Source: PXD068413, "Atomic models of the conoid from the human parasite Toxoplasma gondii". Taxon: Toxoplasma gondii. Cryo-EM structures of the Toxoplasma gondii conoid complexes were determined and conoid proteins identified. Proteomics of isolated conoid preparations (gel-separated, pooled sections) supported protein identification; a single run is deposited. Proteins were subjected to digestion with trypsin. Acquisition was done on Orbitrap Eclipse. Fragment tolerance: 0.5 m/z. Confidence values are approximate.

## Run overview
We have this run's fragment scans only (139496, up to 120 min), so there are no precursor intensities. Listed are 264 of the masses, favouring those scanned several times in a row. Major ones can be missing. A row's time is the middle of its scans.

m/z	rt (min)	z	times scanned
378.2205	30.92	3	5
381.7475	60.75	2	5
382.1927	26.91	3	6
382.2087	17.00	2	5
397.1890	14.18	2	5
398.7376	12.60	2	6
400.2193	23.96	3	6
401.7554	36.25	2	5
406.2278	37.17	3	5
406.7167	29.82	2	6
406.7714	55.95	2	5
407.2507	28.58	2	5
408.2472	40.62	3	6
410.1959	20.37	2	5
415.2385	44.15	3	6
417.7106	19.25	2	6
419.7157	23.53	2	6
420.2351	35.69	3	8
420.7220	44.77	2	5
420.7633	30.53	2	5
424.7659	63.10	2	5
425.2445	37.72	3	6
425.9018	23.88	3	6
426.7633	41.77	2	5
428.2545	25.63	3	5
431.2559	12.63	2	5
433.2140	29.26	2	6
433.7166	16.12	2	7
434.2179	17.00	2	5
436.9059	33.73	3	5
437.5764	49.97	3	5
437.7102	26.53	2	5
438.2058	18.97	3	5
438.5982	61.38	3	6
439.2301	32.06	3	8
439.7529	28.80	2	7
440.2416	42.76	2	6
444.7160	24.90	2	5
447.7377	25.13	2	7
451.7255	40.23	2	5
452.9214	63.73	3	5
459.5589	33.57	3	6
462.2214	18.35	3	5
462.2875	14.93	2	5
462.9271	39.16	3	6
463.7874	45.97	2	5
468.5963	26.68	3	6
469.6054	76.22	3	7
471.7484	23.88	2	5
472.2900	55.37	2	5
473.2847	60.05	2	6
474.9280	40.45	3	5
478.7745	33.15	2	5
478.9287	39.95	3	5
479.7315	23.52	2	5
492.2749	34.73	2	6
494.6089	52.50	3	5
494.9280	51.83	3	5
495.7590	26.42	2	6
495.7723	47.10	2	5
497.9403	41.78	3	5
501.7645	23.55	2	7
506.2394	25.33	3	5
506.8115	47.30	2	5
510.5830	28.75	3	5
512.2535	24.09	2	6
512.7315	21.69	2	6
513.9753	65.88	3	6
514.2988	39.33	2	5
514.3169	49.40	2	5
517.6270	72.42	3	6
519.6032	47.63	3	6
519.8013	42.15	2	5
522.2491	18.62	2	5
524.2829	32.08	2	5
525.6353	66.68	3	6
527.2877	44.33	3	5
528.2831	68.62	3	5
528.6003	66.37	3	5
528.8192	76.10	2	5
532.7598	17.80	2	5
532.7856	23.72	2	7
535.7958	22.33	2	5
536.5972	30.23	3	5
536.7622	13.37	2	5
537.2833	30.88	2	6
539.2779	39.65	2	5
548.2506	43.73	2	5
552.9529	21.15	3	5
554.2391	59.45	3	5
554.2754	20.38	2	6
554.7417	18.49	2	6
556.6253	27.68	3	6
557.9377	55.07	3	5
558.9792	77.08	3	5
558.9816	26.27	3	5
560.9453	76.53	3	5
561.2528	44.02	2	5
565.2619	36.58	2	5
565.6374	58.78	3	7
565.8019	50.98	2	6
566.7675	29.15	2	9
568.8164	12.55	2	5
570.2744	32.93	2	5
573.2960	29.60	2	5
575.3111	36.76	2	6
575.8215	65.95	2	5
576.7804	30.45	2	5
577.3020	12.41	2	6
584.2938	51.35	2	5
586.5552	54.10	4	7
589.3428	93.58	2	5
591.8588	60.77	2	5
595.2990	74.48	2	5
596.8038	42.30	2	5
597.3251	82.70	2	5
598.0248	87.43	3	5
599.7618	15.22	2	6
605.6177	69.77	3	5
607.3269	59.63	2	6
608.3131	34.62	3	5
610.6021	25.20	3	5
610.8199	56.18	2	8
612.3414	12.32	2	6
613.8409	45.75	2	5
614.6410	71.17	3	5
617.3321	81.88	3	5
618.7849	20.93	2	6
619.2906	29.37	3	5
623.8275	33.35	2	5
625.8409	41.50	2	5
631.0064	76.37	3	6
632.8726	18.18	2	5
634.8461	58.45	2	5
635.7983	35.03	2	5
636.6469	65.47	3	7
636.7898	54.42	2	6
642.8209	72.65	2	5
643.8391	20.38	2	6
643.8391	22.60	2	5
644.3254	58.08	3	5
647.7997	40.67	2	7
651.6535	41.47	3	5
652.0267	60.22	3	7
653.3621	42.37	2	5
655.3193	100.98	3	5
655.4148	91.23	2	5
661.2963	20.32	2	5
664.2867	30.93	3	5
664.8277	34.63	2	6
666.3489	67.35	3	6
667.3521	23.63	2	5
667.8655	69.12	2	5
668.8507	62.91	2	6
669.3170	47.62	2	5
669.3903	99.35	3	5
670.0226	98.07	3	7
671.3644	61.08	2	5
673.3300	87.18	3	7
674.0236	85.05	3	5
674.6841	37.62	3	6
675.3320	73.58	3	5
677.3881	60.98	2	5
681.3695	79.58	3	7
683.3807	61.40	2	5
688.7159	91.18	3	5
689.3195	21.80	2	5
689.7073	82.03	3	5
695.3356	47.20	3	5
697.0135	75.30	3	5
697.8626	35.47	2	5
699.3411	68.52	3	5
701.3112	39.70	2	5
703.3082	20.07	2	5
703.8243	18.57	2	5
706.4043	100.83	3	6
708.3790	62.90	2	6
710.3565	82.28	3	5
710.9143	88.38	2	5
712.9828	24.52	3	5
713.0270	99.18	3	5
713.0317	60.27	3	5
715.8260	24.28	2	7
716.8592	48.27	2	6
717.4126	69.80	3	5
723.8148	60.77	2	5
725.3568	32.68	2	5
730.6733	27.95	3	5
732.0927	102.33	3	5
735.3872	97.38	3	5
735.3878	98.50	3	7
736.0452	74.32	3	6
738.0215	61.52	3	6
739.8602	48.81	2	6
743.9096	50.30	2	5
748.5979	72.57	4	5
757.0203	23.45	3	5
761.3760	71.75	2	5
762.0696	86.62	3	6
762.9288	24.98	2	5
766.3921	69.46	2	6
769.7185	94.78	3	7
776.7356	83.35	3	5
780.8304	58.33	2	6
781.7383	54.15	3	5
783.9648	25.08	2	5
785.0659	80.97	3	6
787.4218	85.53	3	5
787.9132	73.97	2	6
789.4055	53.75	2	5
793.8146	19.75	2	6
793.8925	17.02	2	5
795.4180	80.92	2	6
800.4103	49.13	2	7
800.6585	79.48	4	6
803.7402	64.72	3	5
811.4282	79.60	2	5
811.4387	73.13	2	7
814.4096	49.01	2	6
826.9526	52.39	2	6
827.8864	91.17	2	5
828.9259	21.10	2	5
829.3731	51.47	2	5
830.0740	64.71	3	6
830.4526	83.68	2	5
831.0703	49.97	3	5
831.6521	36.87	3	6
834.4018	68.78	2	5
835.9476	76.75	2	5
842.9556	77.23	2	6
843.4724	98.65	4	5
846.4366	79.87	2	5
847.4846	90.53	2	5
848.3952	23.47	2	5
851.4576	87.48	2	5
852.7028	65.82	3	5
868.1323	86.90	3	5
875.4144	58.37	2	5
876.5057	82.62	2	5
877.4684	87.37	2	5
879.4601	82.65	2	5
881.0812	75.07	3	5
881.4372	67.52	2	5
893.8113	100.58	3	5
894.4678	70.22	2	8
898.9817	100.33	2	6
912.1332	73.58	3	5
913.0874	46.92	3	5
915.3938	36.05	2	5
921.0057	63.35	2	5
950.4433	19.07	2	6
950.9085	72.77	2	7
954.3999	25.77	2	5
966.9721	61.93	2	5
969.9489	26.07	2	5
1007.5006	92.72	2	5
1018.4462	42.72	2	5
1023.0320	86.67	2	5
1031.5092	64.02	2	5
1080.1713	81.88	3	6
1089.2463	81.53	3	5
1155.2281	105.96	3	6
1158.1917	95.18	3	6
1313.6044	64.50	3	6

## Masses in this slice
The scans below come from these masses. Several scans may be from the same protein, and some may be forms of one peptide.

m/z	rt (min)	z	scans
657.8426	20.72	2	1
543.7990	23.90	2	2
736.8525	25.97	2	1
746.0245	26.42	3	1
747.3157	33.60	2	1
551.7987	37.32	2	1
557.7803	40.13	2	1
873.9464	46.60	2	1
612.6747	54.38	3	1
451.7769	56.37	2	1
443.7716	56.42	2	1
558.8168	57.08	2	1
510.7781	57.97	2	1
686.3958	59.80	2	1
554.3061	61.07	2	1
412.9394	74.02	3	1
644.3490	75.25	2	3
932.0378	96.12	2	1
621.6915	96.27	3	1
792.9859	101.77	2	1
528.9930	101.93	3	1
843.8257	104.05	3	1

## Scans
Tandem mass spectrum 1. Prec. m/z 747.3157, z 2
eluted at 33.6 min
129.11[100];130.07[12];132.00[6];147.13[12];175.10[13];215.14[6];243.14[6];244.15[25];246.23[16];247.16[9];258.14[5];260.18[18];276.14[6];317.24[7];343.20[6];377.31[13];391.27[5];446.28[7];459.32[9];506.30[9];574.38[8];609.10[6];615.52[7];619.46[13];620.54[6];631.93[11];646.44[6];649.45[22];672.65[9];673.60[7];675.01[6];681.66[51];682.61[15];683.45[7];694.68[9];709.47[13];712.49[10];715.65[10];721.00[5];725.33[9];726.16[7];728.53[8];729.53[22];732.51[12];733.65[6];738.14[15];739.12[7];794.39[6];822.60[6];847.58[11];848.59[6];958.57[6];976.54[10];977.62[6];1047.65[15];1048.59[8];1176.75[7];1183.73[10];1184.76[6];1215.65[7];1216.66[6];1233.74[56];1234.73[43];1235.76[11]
Assignment: unidentified

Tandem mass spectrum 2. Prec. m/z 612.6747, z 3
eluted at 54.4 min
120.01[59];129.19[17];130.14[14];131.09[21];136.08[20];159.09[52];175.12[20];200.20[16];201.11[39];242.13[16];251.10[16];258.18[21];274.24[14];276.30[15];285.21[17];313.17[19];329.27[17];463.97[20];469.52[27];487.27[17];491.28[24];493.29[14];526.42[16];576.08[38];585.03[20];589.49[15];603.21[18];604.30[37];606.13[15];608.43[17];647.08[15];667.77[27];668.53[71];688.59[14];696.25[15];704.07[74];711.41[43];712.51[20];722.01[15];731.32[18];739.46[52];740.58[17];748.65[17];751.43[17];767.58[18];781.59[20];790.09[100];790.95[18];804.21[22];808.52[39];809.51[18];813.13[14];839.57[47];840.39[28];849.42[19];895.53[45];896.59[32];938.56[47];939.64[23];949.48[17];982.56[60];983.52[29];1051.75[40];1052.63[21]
Assignment: SAVTAAGQVIVQHGLQTR
Estimated confidence: very strong, 99%
Other candidates: none close
Protein: Uncharacterized protein (TGME49_232150, S8EZT1)
Fragment ions:
175.12	y(1)
276.30	y(2)
711.41	y(6)
938.56	y(8)
1051.75	y(9)
526.42	y(9)++
576.08	y(10)++
668.53	y(12)++
704.07	y(13)++
739.46	y(14)++
790.09	y(15)++
159.09	b(2)
258.18	b(3)
131.09	a(2)
839.57	y(7) or y(16)++
712.51	y(6) M+1
939.64	y(8) M+1
1052.63	y(9) M+1

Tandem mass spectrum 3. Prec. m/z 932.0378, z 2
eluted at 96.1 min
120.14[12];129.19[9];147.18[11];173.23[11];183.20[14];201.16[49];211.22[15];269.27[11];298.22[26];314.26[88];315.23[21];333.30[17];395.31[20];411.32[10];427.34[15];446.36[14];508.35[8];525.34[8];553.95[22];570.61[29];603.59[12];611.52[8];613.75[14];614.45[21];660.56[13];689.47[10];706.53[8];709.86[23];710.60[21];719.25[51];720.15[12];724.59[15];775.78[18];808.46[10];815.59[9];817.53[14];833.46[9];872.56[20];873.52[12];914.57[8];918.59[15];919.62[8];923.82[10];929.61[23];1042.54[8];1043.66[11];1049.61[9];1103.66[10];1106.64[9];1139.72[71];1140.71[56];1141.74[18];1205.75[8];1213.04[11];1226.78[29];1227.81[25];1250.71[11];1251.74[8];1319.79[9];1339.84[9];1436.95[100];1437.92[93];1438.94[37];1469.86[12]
Assignment: SLLLPLSPLGPAEEASLR
Estimated confidence: very strong, 99%
Other candidates: none close
Protein: Centrin-binding protein SFI1 (SFI1, S8F258)
Fragment ions:
446.36	y(4)
872.56	y(8)
929.61	y(9)
1042.54	y(10)
1139.72	y(11)
570.61	y(11)++
1226.78	y(12)
1339.84	y(13)
1436.95	y(14)
719.25	y(14)++
201.16	b(2)
314.26	b(3)
427.34	b(4)
724.59	b(7)
183.20	b(2)-H2O
706.53	b(7)-H2O
173.23	a(2)
775.78	y(15)++ or y(7)
873.52	y(8) M+1
1140.71	y(11) M+1
1227.81	y(12) M+1
1437.92	y(14) M+1

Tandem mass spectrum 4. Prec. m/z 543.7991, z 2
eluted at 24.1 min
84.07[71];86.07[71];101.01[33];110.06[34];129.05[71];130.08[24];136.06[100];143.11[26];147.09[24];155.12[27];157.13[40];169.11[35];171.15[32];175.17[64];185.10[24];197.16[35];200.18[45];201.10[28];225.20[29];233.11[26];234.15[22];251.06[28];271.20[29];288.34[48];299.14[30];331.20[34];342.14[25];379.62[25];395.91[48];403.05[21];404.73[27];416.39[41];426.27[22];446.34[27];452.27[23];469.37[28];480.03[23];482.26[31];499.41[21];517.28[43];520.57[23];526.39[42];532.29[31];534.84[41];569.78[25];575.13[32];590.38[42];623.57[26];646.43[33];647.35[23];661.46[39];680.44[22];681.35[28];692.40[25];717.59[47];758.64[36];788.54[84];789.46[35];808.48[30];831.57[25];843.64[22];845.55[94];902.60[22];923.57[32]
Assignment: GAAVAAAEATVR
Estimated confidence: very strong, 99%
Other candidates: none close
Protein: Centrin-binding protein SFI1 (SFI1, S8F258)
Fragment ions:
175.17	y(1)
446.34	y(4)
646.43	y(6)
717.59	y(7)
788.54	y(8)
480.03	y(10)++
129.05	b(2)
200.18	b(3)
299.14	b(4)
157.13	y(1)-H2O
101.01	a(2)
271.20	a(4)
534.84	p-H2O++
789.46	y(8) M+1

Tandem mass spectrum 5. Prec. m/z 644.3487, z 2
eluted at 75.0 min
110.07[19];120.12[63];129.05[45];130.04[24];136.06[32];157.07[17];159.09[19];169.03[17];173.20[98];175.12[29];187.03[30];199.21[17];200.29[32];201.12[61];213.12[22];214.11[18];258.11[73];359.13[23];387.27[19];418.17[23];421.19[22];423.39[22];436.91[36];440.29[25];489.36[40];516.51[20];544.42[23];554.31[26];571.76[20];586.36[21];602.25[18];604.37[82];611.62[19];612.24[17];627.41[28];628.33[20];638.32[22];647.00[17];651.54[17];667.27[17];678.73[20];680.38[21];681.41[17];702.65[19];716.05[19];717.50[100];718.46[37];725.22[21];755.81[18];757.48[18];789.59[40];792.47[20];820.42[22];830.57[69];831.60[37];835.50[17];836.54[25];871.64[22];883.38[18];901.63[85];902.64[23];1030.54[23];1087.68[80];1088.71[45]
Assignment: SLGEALLDAATAR
Estimated confidence: very strong, 99%
Other candidates: none close
Protein: Centrin-binding protein SFI1 (SFI1, S8F258)
Fragment ions:
175.12	y(1)
418.17	y(4)
489.36	y(5)
604.37	y(6)
717.50	y(7)
830.57	y(8)
901.63	y(9)
1030.54	y(10)
1087.68	y(11)
544.42	y(11)++
201.12	b(2)
258.11	b(3)
387.27	b(4)
586.36	y(6)-H2O
440.29	b(5)-H2O
173.20	a(2)
718.46	y(7) M+1
831.60	y(8) M+1
902.64	y(9) M+1
1088.71	y(11) M+1

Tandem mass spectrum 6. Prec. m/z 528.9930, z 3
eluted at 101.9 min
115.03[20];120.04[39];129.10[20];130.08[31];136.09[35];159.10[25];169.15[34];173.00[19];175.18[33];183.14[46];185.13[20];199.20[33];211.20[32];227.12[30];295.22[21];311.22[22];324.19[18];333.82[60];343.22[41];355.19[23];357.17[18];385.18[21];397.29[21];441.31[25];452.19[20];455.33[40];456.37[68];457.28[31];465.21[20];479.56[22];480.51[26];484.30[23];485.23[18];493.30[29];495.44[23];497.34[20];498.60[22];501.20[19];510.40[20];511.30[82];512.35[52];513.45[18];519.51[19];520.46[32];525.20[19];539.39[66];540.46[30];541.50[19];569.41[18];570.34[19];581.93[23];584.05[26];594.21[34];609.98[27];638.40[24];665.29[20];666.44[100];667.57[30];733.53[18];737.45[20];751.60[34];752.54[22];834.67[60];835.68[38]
Assignment: LLWGPALPAPLLAPR
Estimated confidence: very strong, 99%
Other candidates: none close
Protein: Centrin-binding protein SFI1 (SFI1, S8F258)
Fragment ions:
175.18	y(1)
343.22	y(3)
456.37	y(4)
569.41	y(5)
666.44	y(6)
333.82	y(6)++
737.45	y(7)
834.67	y(8)
227.12	b(2)
638.40	b(6)
751.60	b(7)
733.53	b(7)-H2O
199.20	a(2)
159.10	Imm-W
667.57	y(6) M+1
835.68	y(8) M+1

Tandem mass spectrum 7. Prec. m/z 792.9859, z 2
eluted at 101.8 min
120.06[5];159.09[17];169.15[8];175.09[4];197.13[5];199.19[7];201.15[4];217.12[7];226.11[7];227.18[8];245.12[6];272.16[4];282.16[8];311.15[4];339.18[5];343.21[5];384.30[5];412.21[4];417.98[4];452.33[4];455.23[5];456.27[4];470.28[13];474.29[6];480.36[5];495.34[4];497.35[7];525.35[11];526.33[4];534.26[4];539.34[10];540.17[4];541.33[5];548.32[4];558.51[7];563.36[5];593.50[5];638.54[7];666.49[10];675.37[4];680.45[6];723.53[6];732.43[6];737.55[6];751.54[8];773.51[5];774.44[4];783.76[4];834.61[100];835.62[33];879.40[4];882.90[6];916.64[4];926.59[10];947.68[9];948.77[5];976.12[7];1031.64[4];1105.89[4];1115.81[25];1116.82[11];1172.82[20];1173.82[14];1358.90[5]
The same neutral mass as scan 6, at another charge and at about the same time. Recurring here: that scan's b(2), b(6), b(7), y(1), y(3), y(6), y(7) and y(8).
Assignment: LLWGPALPAPLLAPR
Estimated confidence: very strong, 99%
Other candidates: none close
Protein: Centrin-binding protein SFI1 (SFI1, S8F258)
Fragment ions:
175.09	y(1)
272.16	y(2)
343.21	y(3)
666.49	y(6)
737.55	y(7)
834.61	y(8)
417.98	y(8)++
947.68	y(9)
1115.81	y(11)
558.51	y(11)++
1172.82	y(12)
1358.90	y(13)
227.18	b(2)
470.28	b(4)
638.54	b(6)
751.54	b(7)
452.33	b(4)-H2O
199.19	a(2)
539.34	a(5)
723.53	a(7)
159.09	Imm-W
835.62	y(8) M+1
948.77	y(9) M+1
1116.82	y(11) M+1
1173.82	y(12) M+1

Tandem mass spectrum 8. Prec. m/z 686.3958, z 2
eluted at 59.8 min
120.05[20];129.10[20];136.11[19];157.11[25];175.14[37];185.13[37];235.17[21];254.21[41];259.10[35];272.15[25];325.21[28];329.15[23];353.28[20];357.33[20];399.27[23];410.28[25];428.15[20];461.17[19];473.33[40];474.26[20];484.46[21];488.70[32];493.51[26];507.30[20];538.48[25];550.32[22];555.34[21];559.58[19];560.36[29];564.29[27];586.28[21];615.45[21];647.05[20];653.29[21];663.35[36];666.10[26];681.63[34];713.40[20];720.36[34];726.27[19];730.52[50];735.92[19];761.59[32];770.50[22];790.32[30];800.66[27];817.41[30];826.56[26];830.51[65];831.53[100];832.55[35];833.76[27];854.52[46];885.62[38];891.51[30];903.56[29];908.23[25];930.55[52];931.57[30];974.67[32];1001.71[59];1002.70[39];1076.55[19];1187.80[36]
Assignment: ALSVAVTGLGEQVK
Estimated confidence: very strong, 99%
Other candidates: none close
Protein: Uncharacterized protein (TGME49_232150, S8EZT1)
Fragment ions:
560.36	y(5)
730.52	y(7)
831.53	y(8)
930.55	y(9)
1001.71	y(10)
1187.80	y(12)
185.13	b(2)
272.15	b(3)
129.10	y(1)-H2O
713.40	y(7)-NH3
254.21	b(3)-H2O
353.28	b(4)-H2O
157.11	a(2)
832.55	y(8) M+1
931.57	y(9) M+1
1002.70	y(10) M+1

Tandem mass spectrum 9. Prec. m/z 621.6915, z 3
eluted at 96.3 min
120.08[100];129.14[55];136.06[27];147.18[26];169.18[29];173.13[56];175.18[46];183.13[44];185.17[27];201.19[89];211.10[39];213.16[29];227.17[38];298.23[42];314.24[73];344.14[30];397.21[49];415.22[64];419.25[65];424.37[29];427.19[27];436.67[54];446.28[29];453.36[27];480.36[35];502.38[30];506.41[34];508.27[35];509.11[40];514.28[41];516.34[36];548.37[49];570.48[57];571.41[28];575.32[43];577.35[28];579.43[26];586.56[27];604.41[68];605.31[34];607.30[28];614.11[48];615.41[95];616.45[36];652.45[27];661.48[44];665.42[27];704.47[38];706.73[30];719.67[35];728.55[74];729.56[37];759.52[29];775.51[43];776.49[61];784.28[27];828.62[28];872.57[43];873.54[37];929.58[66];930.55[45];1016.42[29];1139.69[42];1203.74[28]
Same neutral mass as scan 3, in a different charge state and at about the same time. Shared peaks include scan 3's b(2), b(3), y(4), y(8), y(9), y(11) and y(11)++.
Assignment: SLLLPLSPLGPAEEASLR
Estimated confidence: very strong, 99%
Other candidates: none close
Protein: Centrin-binding protein SFI1 (SFI1, S8F258)
Fragment ions:
175.18	y(1)
446.28	y(4)
575.32	y(5)
704.47	y(6)
872.57	y(8)
929.58	y(9)
1139.69	y(11)
570.48	y(11)++
614.11	y(12)++
201.19	b(2)
314.24	b(3)
183.13	b(2)-H2O
506.41	b(5)-H2O
173.13	a(2)
775.51	y(7) or y(15)++
930.55	y(9) M+1

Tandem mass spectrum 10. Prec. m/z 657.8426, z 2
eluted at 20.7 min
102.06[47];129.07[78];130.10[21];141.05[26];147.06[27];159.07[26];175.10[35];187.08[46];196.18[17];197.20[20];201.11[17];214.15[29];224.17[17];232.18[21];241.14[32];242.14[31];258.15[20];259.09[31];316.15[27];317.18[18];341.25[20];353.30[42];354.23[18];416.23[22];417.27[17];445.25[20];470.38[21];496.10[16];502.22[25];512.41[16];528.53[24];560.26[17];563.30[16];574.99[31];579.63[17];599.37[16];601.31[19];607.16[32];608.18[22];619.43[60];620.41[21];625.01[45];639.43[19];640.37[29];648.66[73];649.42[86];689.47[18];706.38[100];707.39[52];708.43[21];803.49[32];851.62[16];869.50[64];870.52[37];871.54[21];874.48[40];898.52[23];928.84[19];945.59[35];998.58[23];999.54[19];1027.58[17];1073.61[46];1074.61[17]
Assignment: QLQAANEQLGSR
Estimated confidence: very strong, 99%
Other candidates: none close
Protein: Uncharacterized protein (TGME49_232150, S8EZT1)
Fragment ions:
175.10	y(1)
560.26	y(5)
689.47	y(6)
803.49	y(7)
874.48	y(8)
945.59	y(9)
1073.61	y(10)
512.41	b(5)
224.17	b(2)-H2O
353.30	b(3)-NH3
214.15	a(2)
648.66	p-H2O++
1074.61	y(10) M+1

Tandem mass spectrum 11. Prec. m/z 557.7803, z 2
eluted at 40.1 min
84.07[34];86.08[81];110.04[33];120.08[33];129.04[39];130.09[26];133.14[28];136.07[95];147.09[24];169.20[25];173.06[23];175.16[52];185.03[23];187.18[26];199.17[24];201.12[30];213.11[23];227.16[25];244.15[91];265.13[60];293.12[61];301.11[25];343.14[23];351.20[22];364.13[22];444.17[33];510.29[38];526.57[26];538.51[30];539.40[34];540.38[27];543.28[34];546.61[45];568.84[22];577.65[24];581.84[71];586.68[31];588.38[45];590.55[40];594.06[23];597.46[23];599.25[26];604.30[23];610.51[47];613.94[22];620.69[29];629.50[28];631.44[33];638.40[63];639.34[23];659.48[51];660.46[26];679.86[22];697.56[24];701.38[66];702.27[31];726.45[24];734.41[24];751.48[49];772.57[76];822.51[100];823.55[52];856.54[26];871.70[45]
Assignment: YEALQTSFR
Estimated confidence: very strong, 99%
Other candidates: none close
Protein: Centrin-binding protein SFI1 (SFI1, S8F258)
Fragment ions:
175.16	y(1)
510.29	y(4)
638.40	y(5)
751.48	y(6)
822.51	y(7)
293.12	b(2)
364.13	b(3)
734.41	y(6)-NH3
265.13	a(2)
86.08	Imm-L/I
120.08	Imm-F
639.34	y(5) M+1
823.55	y(7) M+1

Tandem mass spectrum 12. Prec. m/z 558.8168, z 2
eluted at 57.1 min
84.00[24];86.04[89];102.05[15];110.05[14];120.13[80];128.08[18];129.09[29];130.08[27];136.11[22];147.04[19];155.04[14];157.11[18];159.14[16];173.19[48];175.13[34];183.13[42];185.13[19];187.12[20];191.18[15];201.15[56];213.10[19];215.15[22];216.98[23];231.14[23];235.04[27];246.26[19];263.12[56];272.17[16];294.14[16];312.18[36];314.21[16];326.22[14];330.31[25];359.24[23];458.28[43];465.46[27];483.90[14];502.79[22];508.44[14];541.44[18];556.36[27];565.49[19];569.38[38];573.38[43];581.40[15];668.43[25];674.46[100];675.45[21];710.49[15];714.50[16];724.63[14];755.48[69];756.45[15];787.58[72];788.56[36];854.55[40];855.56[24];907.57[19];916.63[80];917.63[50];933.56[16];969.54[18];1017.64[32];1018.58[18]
Assignment: VTELTDVLAR
Estimated confidence: very strong, 99%
Other candidates: none close
Protein: Uncharacterized protein (TGME49_232150, S8EZT1)
Fragment ions:
175.13	y(1)
246.26	y(2)
359.24	y(3)
458.28	y(4)
573.38	y(5)
674.46	y(6)
787.58	y(7)
916.63	y(8)
1017.64	y(9)
201.15	b(2)
330.31	b(3)
157.11	y(1)-H2O
556.36	y(5)-NH3
183.13	b(2)-H2O
312.18	b(3)-H2O
173.19	a(2)
86.04	Imm-L/I
675.45	y(6) M+1
788.56	y(7) M+1
917.63	y(8) M+1
1018.58	y(9) M+1

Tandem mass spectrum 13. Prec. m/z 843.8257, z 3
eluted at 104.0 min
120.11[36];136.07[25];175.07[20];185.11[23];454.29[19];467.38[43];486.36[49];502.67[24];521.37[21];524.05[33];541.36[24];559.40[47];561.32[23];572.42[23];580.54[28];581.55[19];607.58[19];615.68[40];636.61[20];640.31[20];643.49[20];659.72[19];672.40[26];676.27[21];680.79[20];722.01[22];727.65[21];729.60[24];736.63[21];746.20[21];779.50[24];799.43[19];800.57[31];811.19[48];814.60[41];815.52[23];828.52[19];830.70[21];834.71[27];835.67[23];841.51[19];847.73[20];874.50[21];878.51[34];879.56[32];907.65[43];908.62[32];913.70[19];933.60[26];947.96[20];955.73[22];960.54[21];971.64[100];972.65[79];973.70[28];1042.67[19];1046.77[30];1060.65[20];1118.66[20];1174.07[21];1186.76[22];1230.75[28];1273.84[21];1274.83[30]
Assignment: LAPADLRLPVALLSQPSLLAM(+15.99)APR
Estimated confidence: strong, 90%
Other candidates: none close
Protein: Uncharacterized protein (TGME49_268260, S8F0U0)
Fragment ions:
175.07	y(1)
561.32	y(5)
874.50	y(8)
971.64	y(9)
486.36	y(9)++
1186.76	y(11)
185.11	b(2)
1046.77	b(10)
524.05	b(10)++
559.40	b(11)++
1230.75	b(12)
615.68	b(12)++
672.40	b(13)++
828.52	b(16)++
972.65	y(9) M+1

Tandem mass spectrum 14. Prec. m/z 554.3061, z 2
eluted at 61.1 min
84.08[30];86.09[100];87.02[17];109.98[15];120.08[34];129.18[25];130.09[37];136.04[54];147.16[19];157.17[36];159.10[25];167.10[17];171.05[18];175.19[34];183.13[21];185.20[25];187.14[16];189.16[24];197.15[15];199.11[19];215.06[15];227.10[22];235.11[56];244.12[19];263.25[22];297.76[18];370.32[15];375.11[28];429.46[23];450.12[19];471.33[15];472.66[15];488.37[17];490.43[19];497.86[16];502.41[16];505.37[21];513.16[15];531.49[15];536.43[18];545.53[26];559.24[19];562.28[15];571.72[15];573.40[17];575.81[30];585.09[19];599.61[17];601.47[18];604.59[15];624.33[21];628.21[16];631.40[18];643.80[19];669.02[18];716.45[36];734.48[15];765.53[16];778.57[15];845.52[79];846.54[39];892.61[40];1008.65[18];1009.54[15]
Assignment: VYEDLLLSR
Estimated confidence: very strong, 99%
Other candidates: none close
Protein: Uncharacterized protein (TGME49_232150, S8EZT1)
Fragment ions:
175.19	y(1)
488.37	y(4)
601.47	y(5)
716.45	y(6)
845.52	y(7)
1008.65	y(8)
263.25	b(2)
157.17	y(1)-H2O
471.33	y(4)-NH3
235.11	a(2)
545.53	p-H2O++
86.09	Imm-L/I
136.04	Imm-Y

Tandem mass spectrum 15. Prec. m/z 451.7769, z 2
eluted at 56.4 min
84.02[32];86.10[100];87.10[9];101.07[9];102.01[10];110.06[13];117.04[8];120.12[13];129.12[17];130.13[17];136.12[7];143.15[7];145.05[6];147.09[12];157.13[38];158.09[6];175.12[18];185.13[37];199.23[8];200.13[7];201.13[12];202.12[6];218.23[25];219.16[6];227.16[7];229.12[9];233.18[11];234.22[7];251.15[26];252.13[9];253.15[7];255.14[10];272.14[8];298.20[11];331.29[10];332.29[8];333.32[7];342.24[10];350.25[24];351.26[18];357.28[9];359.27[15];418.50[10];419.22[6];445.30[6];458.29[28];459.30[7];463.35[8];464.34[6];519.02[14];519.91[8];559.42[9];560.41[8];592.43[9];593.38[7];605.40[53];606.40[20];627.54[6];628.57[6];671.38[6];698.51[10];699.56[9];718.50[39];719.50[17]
Assignment: ALLFVSPR
Estimated confidence: very strong, 99%
Other candidates: none close
Protein: Uncharacterized protein (TGME49_268260, S8F0U0)
Fragment ions:
175.12	y(1)
272.14	y(2)
359.27	y(3)
458.29	y(4)
605.40	y(5)
718.50	y(6)
185.13	b(2)
298.20	b(3)
445.30	b(4)
255.14	y(2)-NH3
342.24	y(3)-NH3
157.13	a(2) or y(1)-H2O
86.10	Imm-L/I
120.12	Imm-F
459.30	y(4) M+1
606.40	y(5) M+1
719.50	y(6) M+1

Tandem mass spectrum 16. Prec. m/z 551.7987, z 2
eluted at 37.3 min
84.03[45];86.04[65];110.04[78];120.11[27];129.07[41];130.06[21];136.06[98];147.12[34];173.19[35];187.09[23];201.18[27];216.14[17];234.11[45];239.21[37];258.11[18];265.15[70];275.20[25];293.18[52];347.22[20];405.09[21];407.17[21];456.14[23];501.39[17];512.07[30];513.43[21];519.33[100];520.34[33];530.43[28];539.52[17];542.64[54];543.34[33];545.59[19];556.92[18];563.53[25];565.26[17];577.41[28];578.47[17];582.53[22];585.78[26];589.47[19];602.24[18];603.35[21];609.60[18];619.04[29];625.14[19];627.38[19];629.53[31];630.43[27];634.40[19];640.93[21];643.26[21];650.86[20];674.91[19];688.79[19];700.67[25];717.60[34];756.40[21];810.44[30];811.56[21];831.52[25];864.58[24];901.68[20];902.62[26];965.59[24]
Assignment: HTFQELLSK
Estimated confidence: very strong, 99%
Other candidates: none close
Protein: Uncharacterized protein (TGME49_232150, S8EZT1)
Fragment ions:
147.12	y(1)
234.11	y(2)
347.22	y(3)
589.47	y(5)
717.60	y(6)
864.58	y(7)
965.59	y(8)
239.21	b(2)
643.26	b(5)
756.40	b(6)
129.07	y(1)-H2O
216.14	y(2)-H2O
542.64	p-H2O++
86.04	Imm-L/I
120.11	Imm-F

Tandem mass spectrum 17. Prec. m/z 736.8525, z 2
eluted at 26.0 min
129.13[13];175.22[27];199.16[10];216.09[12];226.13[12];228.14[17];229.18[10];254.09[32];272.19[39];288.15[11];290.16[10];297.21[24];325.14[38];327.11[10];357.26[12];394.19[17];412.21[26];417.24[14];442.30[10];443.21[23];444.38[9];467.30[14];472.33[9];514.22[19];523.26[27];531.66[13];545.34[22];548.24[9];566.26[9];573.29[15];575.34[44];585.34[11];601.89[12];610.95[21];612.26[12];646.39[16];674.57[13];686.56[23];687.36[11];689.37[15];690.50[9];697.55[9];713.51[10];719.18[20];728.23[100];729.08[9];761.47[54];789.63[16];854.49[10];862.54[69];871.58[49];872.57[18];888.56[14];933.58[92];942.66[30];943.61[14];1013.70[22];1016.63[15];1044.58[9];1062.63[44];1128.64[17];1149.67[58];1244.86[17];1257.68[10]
Assignment: QSEDAAGQLTAEPR
Estimated confidence: very strong, 99%
Other candidates: none close
Protein: Uncharacterized protein (TGME49_232150, S8EZT1)
Fragment ions:
175.22	y(1)
272.19	y(2)
472.33	y(4)
573.29	y(5)
686.56	y(6)
871.58	y(8)
942.66	y(9)
1013.70	y(10)
1128.64	y(11)
1257.68	y(12)
216.09	b(2)
199.16	b(2)-NH3
442.30	b(4)-H2O
443.21	b(4)-NH3
514.22	b(5)-NH3
585.34	b(6)-NH3
1044.58	a(11)
728.23	p-H2O++
444.38	b(4)-NH3 M+1
687.36	y(6) M+1
872.57	y(8) M+1
943.61	y(9) M+1

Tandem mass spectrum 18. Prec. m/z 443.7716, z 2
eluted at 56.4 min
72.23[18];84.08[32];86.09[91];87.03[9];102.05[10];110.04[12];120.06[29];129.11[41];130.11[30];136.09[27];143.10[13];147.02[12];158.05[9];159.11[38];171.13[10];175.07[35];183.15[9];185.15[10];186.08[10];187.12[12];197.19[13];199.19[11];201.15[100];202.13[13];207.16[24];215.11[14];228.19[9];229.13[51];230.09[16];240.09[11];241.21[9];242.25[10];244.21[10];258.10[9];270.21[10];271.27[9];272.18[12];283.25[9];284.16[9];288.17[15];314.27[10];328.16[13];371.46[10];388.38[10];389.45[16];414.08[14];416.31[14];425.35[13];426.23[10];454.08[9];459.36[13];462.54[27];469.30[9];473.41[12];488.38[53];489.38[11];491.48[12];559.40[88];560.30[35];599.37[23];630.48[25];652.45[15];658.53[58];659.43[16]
Assignment: DLVAVTLR
Estimated confidence: very strong, 99%
Other candidates: none close
Protein: Uncharacterized protein (TGME49_232150, S8EZT1)
Fragment ions:
175.07	y(1)
288.17	y(2)
488.38	y(4)
559.40	y(5)
658.53	y(6)
229.13	b(2)
328.16	b(3)
599.37	b(6)
270.21	y(2)-H2O
201.15	a(2)
72.23	Imm-V
86.09	Imm-L/I
489.38	y(4) M+1
560.30	y(5) M+1
659.43	y(6) M+1

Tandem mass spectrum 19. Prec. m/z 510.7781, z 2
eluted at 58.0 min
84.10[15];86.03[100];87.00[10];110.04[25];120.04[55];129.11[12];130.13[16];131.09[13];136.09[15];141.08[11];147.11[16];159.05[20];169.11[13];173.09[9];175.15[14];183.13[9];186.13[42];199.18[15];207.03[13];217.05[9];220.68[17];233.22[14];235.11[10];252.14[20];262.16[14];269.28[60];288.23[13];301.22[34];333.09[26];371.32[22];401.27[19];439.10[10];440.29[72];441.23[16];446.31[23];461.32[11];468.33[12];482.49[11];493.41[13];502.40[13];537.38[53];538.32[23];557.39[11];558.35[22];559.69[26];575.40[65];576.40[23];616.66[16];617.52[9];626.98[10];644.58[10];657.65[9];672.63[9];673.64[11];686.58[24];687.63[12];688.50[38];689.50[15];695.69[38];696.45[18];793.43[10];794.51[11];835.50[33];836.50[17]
Assignment: ANFIEALSR
Estimated confidence: very strong, 99%
Other candidates: none close
Protein: Centrin-binding protein SFI1 (SFI1, S8F258)
Fragment ions:
175.15	y(1)
262.16	y(2)
575.40	y(5)
288.23	y(5)++
688.50	y(6)
835.50	y(7)
186.13	b(2)
333.09	b(3)
169.11	b(2)-NH3
446.31	y(4) or b(4)
557.39	y(5)-H2O or b(5)-H2O
558.35	b(5)-NH3 or y(5)-NH3
86.03	Imm-L/I
120.04	Imm-F
576.40	y(5) M+1
689.50	y(6) M+1
836.50	y(7) M+1

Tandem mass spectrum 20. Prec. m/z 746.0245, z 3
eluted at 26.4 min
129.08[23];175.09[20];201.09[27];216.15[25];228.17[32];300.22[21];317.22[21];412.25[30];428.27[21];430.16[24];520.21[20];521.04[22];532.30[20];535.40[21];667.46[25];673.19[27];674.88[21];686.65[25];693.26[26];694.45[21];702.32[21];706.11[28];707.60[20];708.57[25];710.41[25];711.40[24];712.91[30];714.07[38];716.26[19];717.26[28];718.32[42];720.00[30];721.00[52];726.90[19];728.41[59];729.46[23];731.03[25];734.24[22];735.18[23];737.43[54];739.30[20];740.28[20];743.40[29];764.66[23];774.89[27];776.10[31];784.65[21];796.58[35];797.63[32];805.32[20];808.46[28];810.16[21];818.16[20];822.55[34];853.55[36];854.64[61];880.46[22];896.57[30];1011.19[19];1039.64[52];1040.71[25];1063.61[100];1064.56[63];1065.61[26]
Assignment: SQARPGPESESAGEGEEHLLR
Estimated confidence: strong, 90%
Other candidates: none close
Protein: Uncharacterized protein (TGME49_232150, S8EZT1)
Fragment ions:
175.09	y(1)
667.46	y(5)
796.58	y(6)
853.55	y(7)
707.60	y(13)++
1011.19	y(19)++
717.26	y(20)+++
216.15	b(2)
412.25	b(8)++
721.00	b(15)++
1039.64	y(9) or b(10)
740.28	p-H2O+++

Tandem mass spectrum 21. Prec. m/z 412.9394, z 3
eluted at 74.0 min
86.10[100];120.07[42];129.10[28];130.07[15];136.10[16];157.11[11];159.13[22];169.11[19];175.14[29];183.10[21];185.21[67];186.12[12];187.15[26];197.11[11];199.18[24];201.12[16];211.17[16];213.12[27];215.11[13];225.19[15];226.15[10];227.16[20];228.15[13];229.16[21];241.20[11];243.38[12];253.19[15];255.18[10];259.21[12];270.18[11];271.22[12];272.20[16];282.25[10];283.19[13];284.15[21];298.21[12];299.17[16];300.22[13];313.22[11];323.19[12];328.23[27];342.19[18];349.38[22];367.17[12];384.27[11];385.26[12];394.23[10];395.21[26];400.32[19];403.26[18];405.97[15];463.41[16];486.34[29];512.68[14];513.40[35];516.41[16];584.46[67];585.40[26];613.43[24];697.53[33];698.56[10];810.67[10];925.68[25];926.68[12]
Assignment: VLVDLLALKPR
Estimated confidence: very strong, 99%
Other candidates: none close
Protein: Centrin-binding protein SFI1 (SFI1, S8F258)
Fragment ions:
175.14	y(1)
272.20	y(2)
400.32	y(3)
513.40	y(4)
584.46	y(5)
697.53	y(6)
349.38	y(6)++
810.67	y(7)
405.97	y(7)++
925.68	y(8)
463.41	y(8)++
213.12	b(2)
157.11	y(1)-H2O
255.18	y(2)-NH3
185.21	a(2)
86.10	Imm-L/I
585.40	y(5) M+1
698.56	y(6) M+1
926.68	y(8) M+1

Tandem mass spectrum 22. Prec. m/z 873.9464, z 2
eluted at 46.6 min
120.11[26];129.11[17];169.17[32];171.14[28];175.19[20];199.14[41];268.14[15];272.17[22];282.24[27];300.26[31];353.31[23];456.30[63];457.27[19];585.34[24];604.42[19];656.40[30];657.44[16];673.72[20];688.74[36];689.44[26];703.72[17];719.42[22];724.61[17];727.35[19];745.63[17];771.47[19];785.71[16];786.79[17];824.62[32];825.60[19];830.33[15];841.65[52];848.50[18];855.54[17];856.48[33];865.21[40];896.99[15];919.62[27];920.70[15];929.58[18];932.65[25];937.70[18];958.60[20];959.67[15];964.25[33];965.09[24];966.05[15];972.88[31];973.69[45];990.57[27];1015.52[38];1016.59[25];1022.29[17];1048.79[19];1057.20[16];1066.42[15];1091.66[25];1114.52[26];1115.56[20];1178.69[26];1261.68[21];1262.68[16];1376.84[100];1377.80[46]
Assignment: VVTAPTSTAAEDLTQSR
Estimated confidence: very strong, 99%
Other candidates: none close
Protein: Sulfite exporter TauE/SafE protein (TGME49_311220, S8ERU4)
Fragment ions:
175.19	y(1)
604.42	y(5)
719.42	y(6)
848.50	y(7)
919.62	y(8)
990.57	y(9)
1091.66	y(10)
1178.69	y(11)
1376.84	y(13)
688.74	y(13)++
724.61	y(14)++
824.62	y(16)++
199.14	b(2)
300.26	b(3)
656.40	b(7)
1261.68	y(12)-H2O
282.24	b(3)-H2O
353.31	b(4)-H2O
171.14	a(2)
272.17	a(3)
865.21	p-H2O++
657.44	b(7) M+1
920.70	y(8) M+1
1262.68	y(12)-H2O M+1
1377.80	y(13) M+1

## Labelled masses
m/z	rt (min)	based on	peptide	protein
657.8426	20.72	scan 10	QLQAANEQLGSR	Uncharacterized protein (S8EZT1)
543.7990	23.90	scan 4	GAAVAAAEATVR	SFI1
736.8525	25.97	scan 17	QSEDAAGQLTAEPR	Uncharacterized protein (S8EZT1)
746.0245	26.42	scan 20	SQARPGPESESAGEGEEHLLR	Uncharacterized protein (S8EZT1)
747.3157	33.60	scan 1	unknown	-
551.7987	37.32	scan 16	HTFQELLSK	Uncharacterized protein (S8EZT1)
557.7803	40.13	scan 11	YEALQTSFR	SFI1
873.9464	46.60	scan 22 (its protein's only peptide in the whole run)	VVTAPTSTAAEDLTQSR	Sulfite exporter TauE/SafE protein (S8ERU4) (rests on one peptide)
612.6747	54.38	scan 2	SAVTAAGQVIVQHGLQTR	Uncharacterized protein (S8EZT1)
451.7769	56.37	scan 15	ALLFVSPR	Uncharacterized protein (S8F0U0)
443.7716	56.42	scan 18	DLVAVTLR	Uncharacterized protein (S8EZT1)
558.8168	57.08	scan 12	VTELTDVLAR	Uncharacterized protein (S8EZT1)
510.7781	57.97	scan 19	ANFIEALSR	SFI1
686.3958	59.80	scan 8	ALSVAVTGLGEQVK	Uncharacterized protein (S8EZT1)
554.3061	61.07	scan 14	VYEDLLLSR	Uncharacterized protein (S8EZT1)
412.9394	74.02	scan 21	VLVDLLALKPR	SFI1
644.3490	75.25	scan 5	SLGEALLDAATAR	SFI1
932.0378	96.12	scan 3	SLLLPLSPLGPAEEASLR	SFI1
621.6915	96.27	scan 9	SLLLPLSPLGPAEEASLR	SFI1
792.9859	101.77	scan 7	LLWGPALPAPLLAPR	SFI1
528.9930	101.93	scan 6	LLWGPALPAPLLAPR	SFI1
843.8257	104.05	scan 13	LAPADLRLPVALLSQPSLLAM(+15.99)APR	Uncharacterized protein (S8F0U0)

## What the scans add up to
- Scans 2, 8, 10, 12, 14, 16, 17, 18 and 20: 9 peptides of Uncharacterized protein (TGME49_232150, S8EZT1). These scans cover residues 98-111, 120-137, 220-233, 442-449, 608-616, 627-638, 745-753, 917-937 and 940-949 of its 976 residues.
- Scans 3, 4, 5, 6, 7, 9, 11, 19 and 21: 7 peptides of Centrin-binding protein SFI1 (SFI1, S8F258). These scans cover residues 293-301, 354-362, 466-477, 535-547, 1412-1444 and 2619-2629 of its 3903 residues.
- Scans 13 and 15: 2 peptides of Uncharacterized protein (TGME49_268260, S8F0U0). These scans cover residues 509-532 and 716-723 of its 801 residues.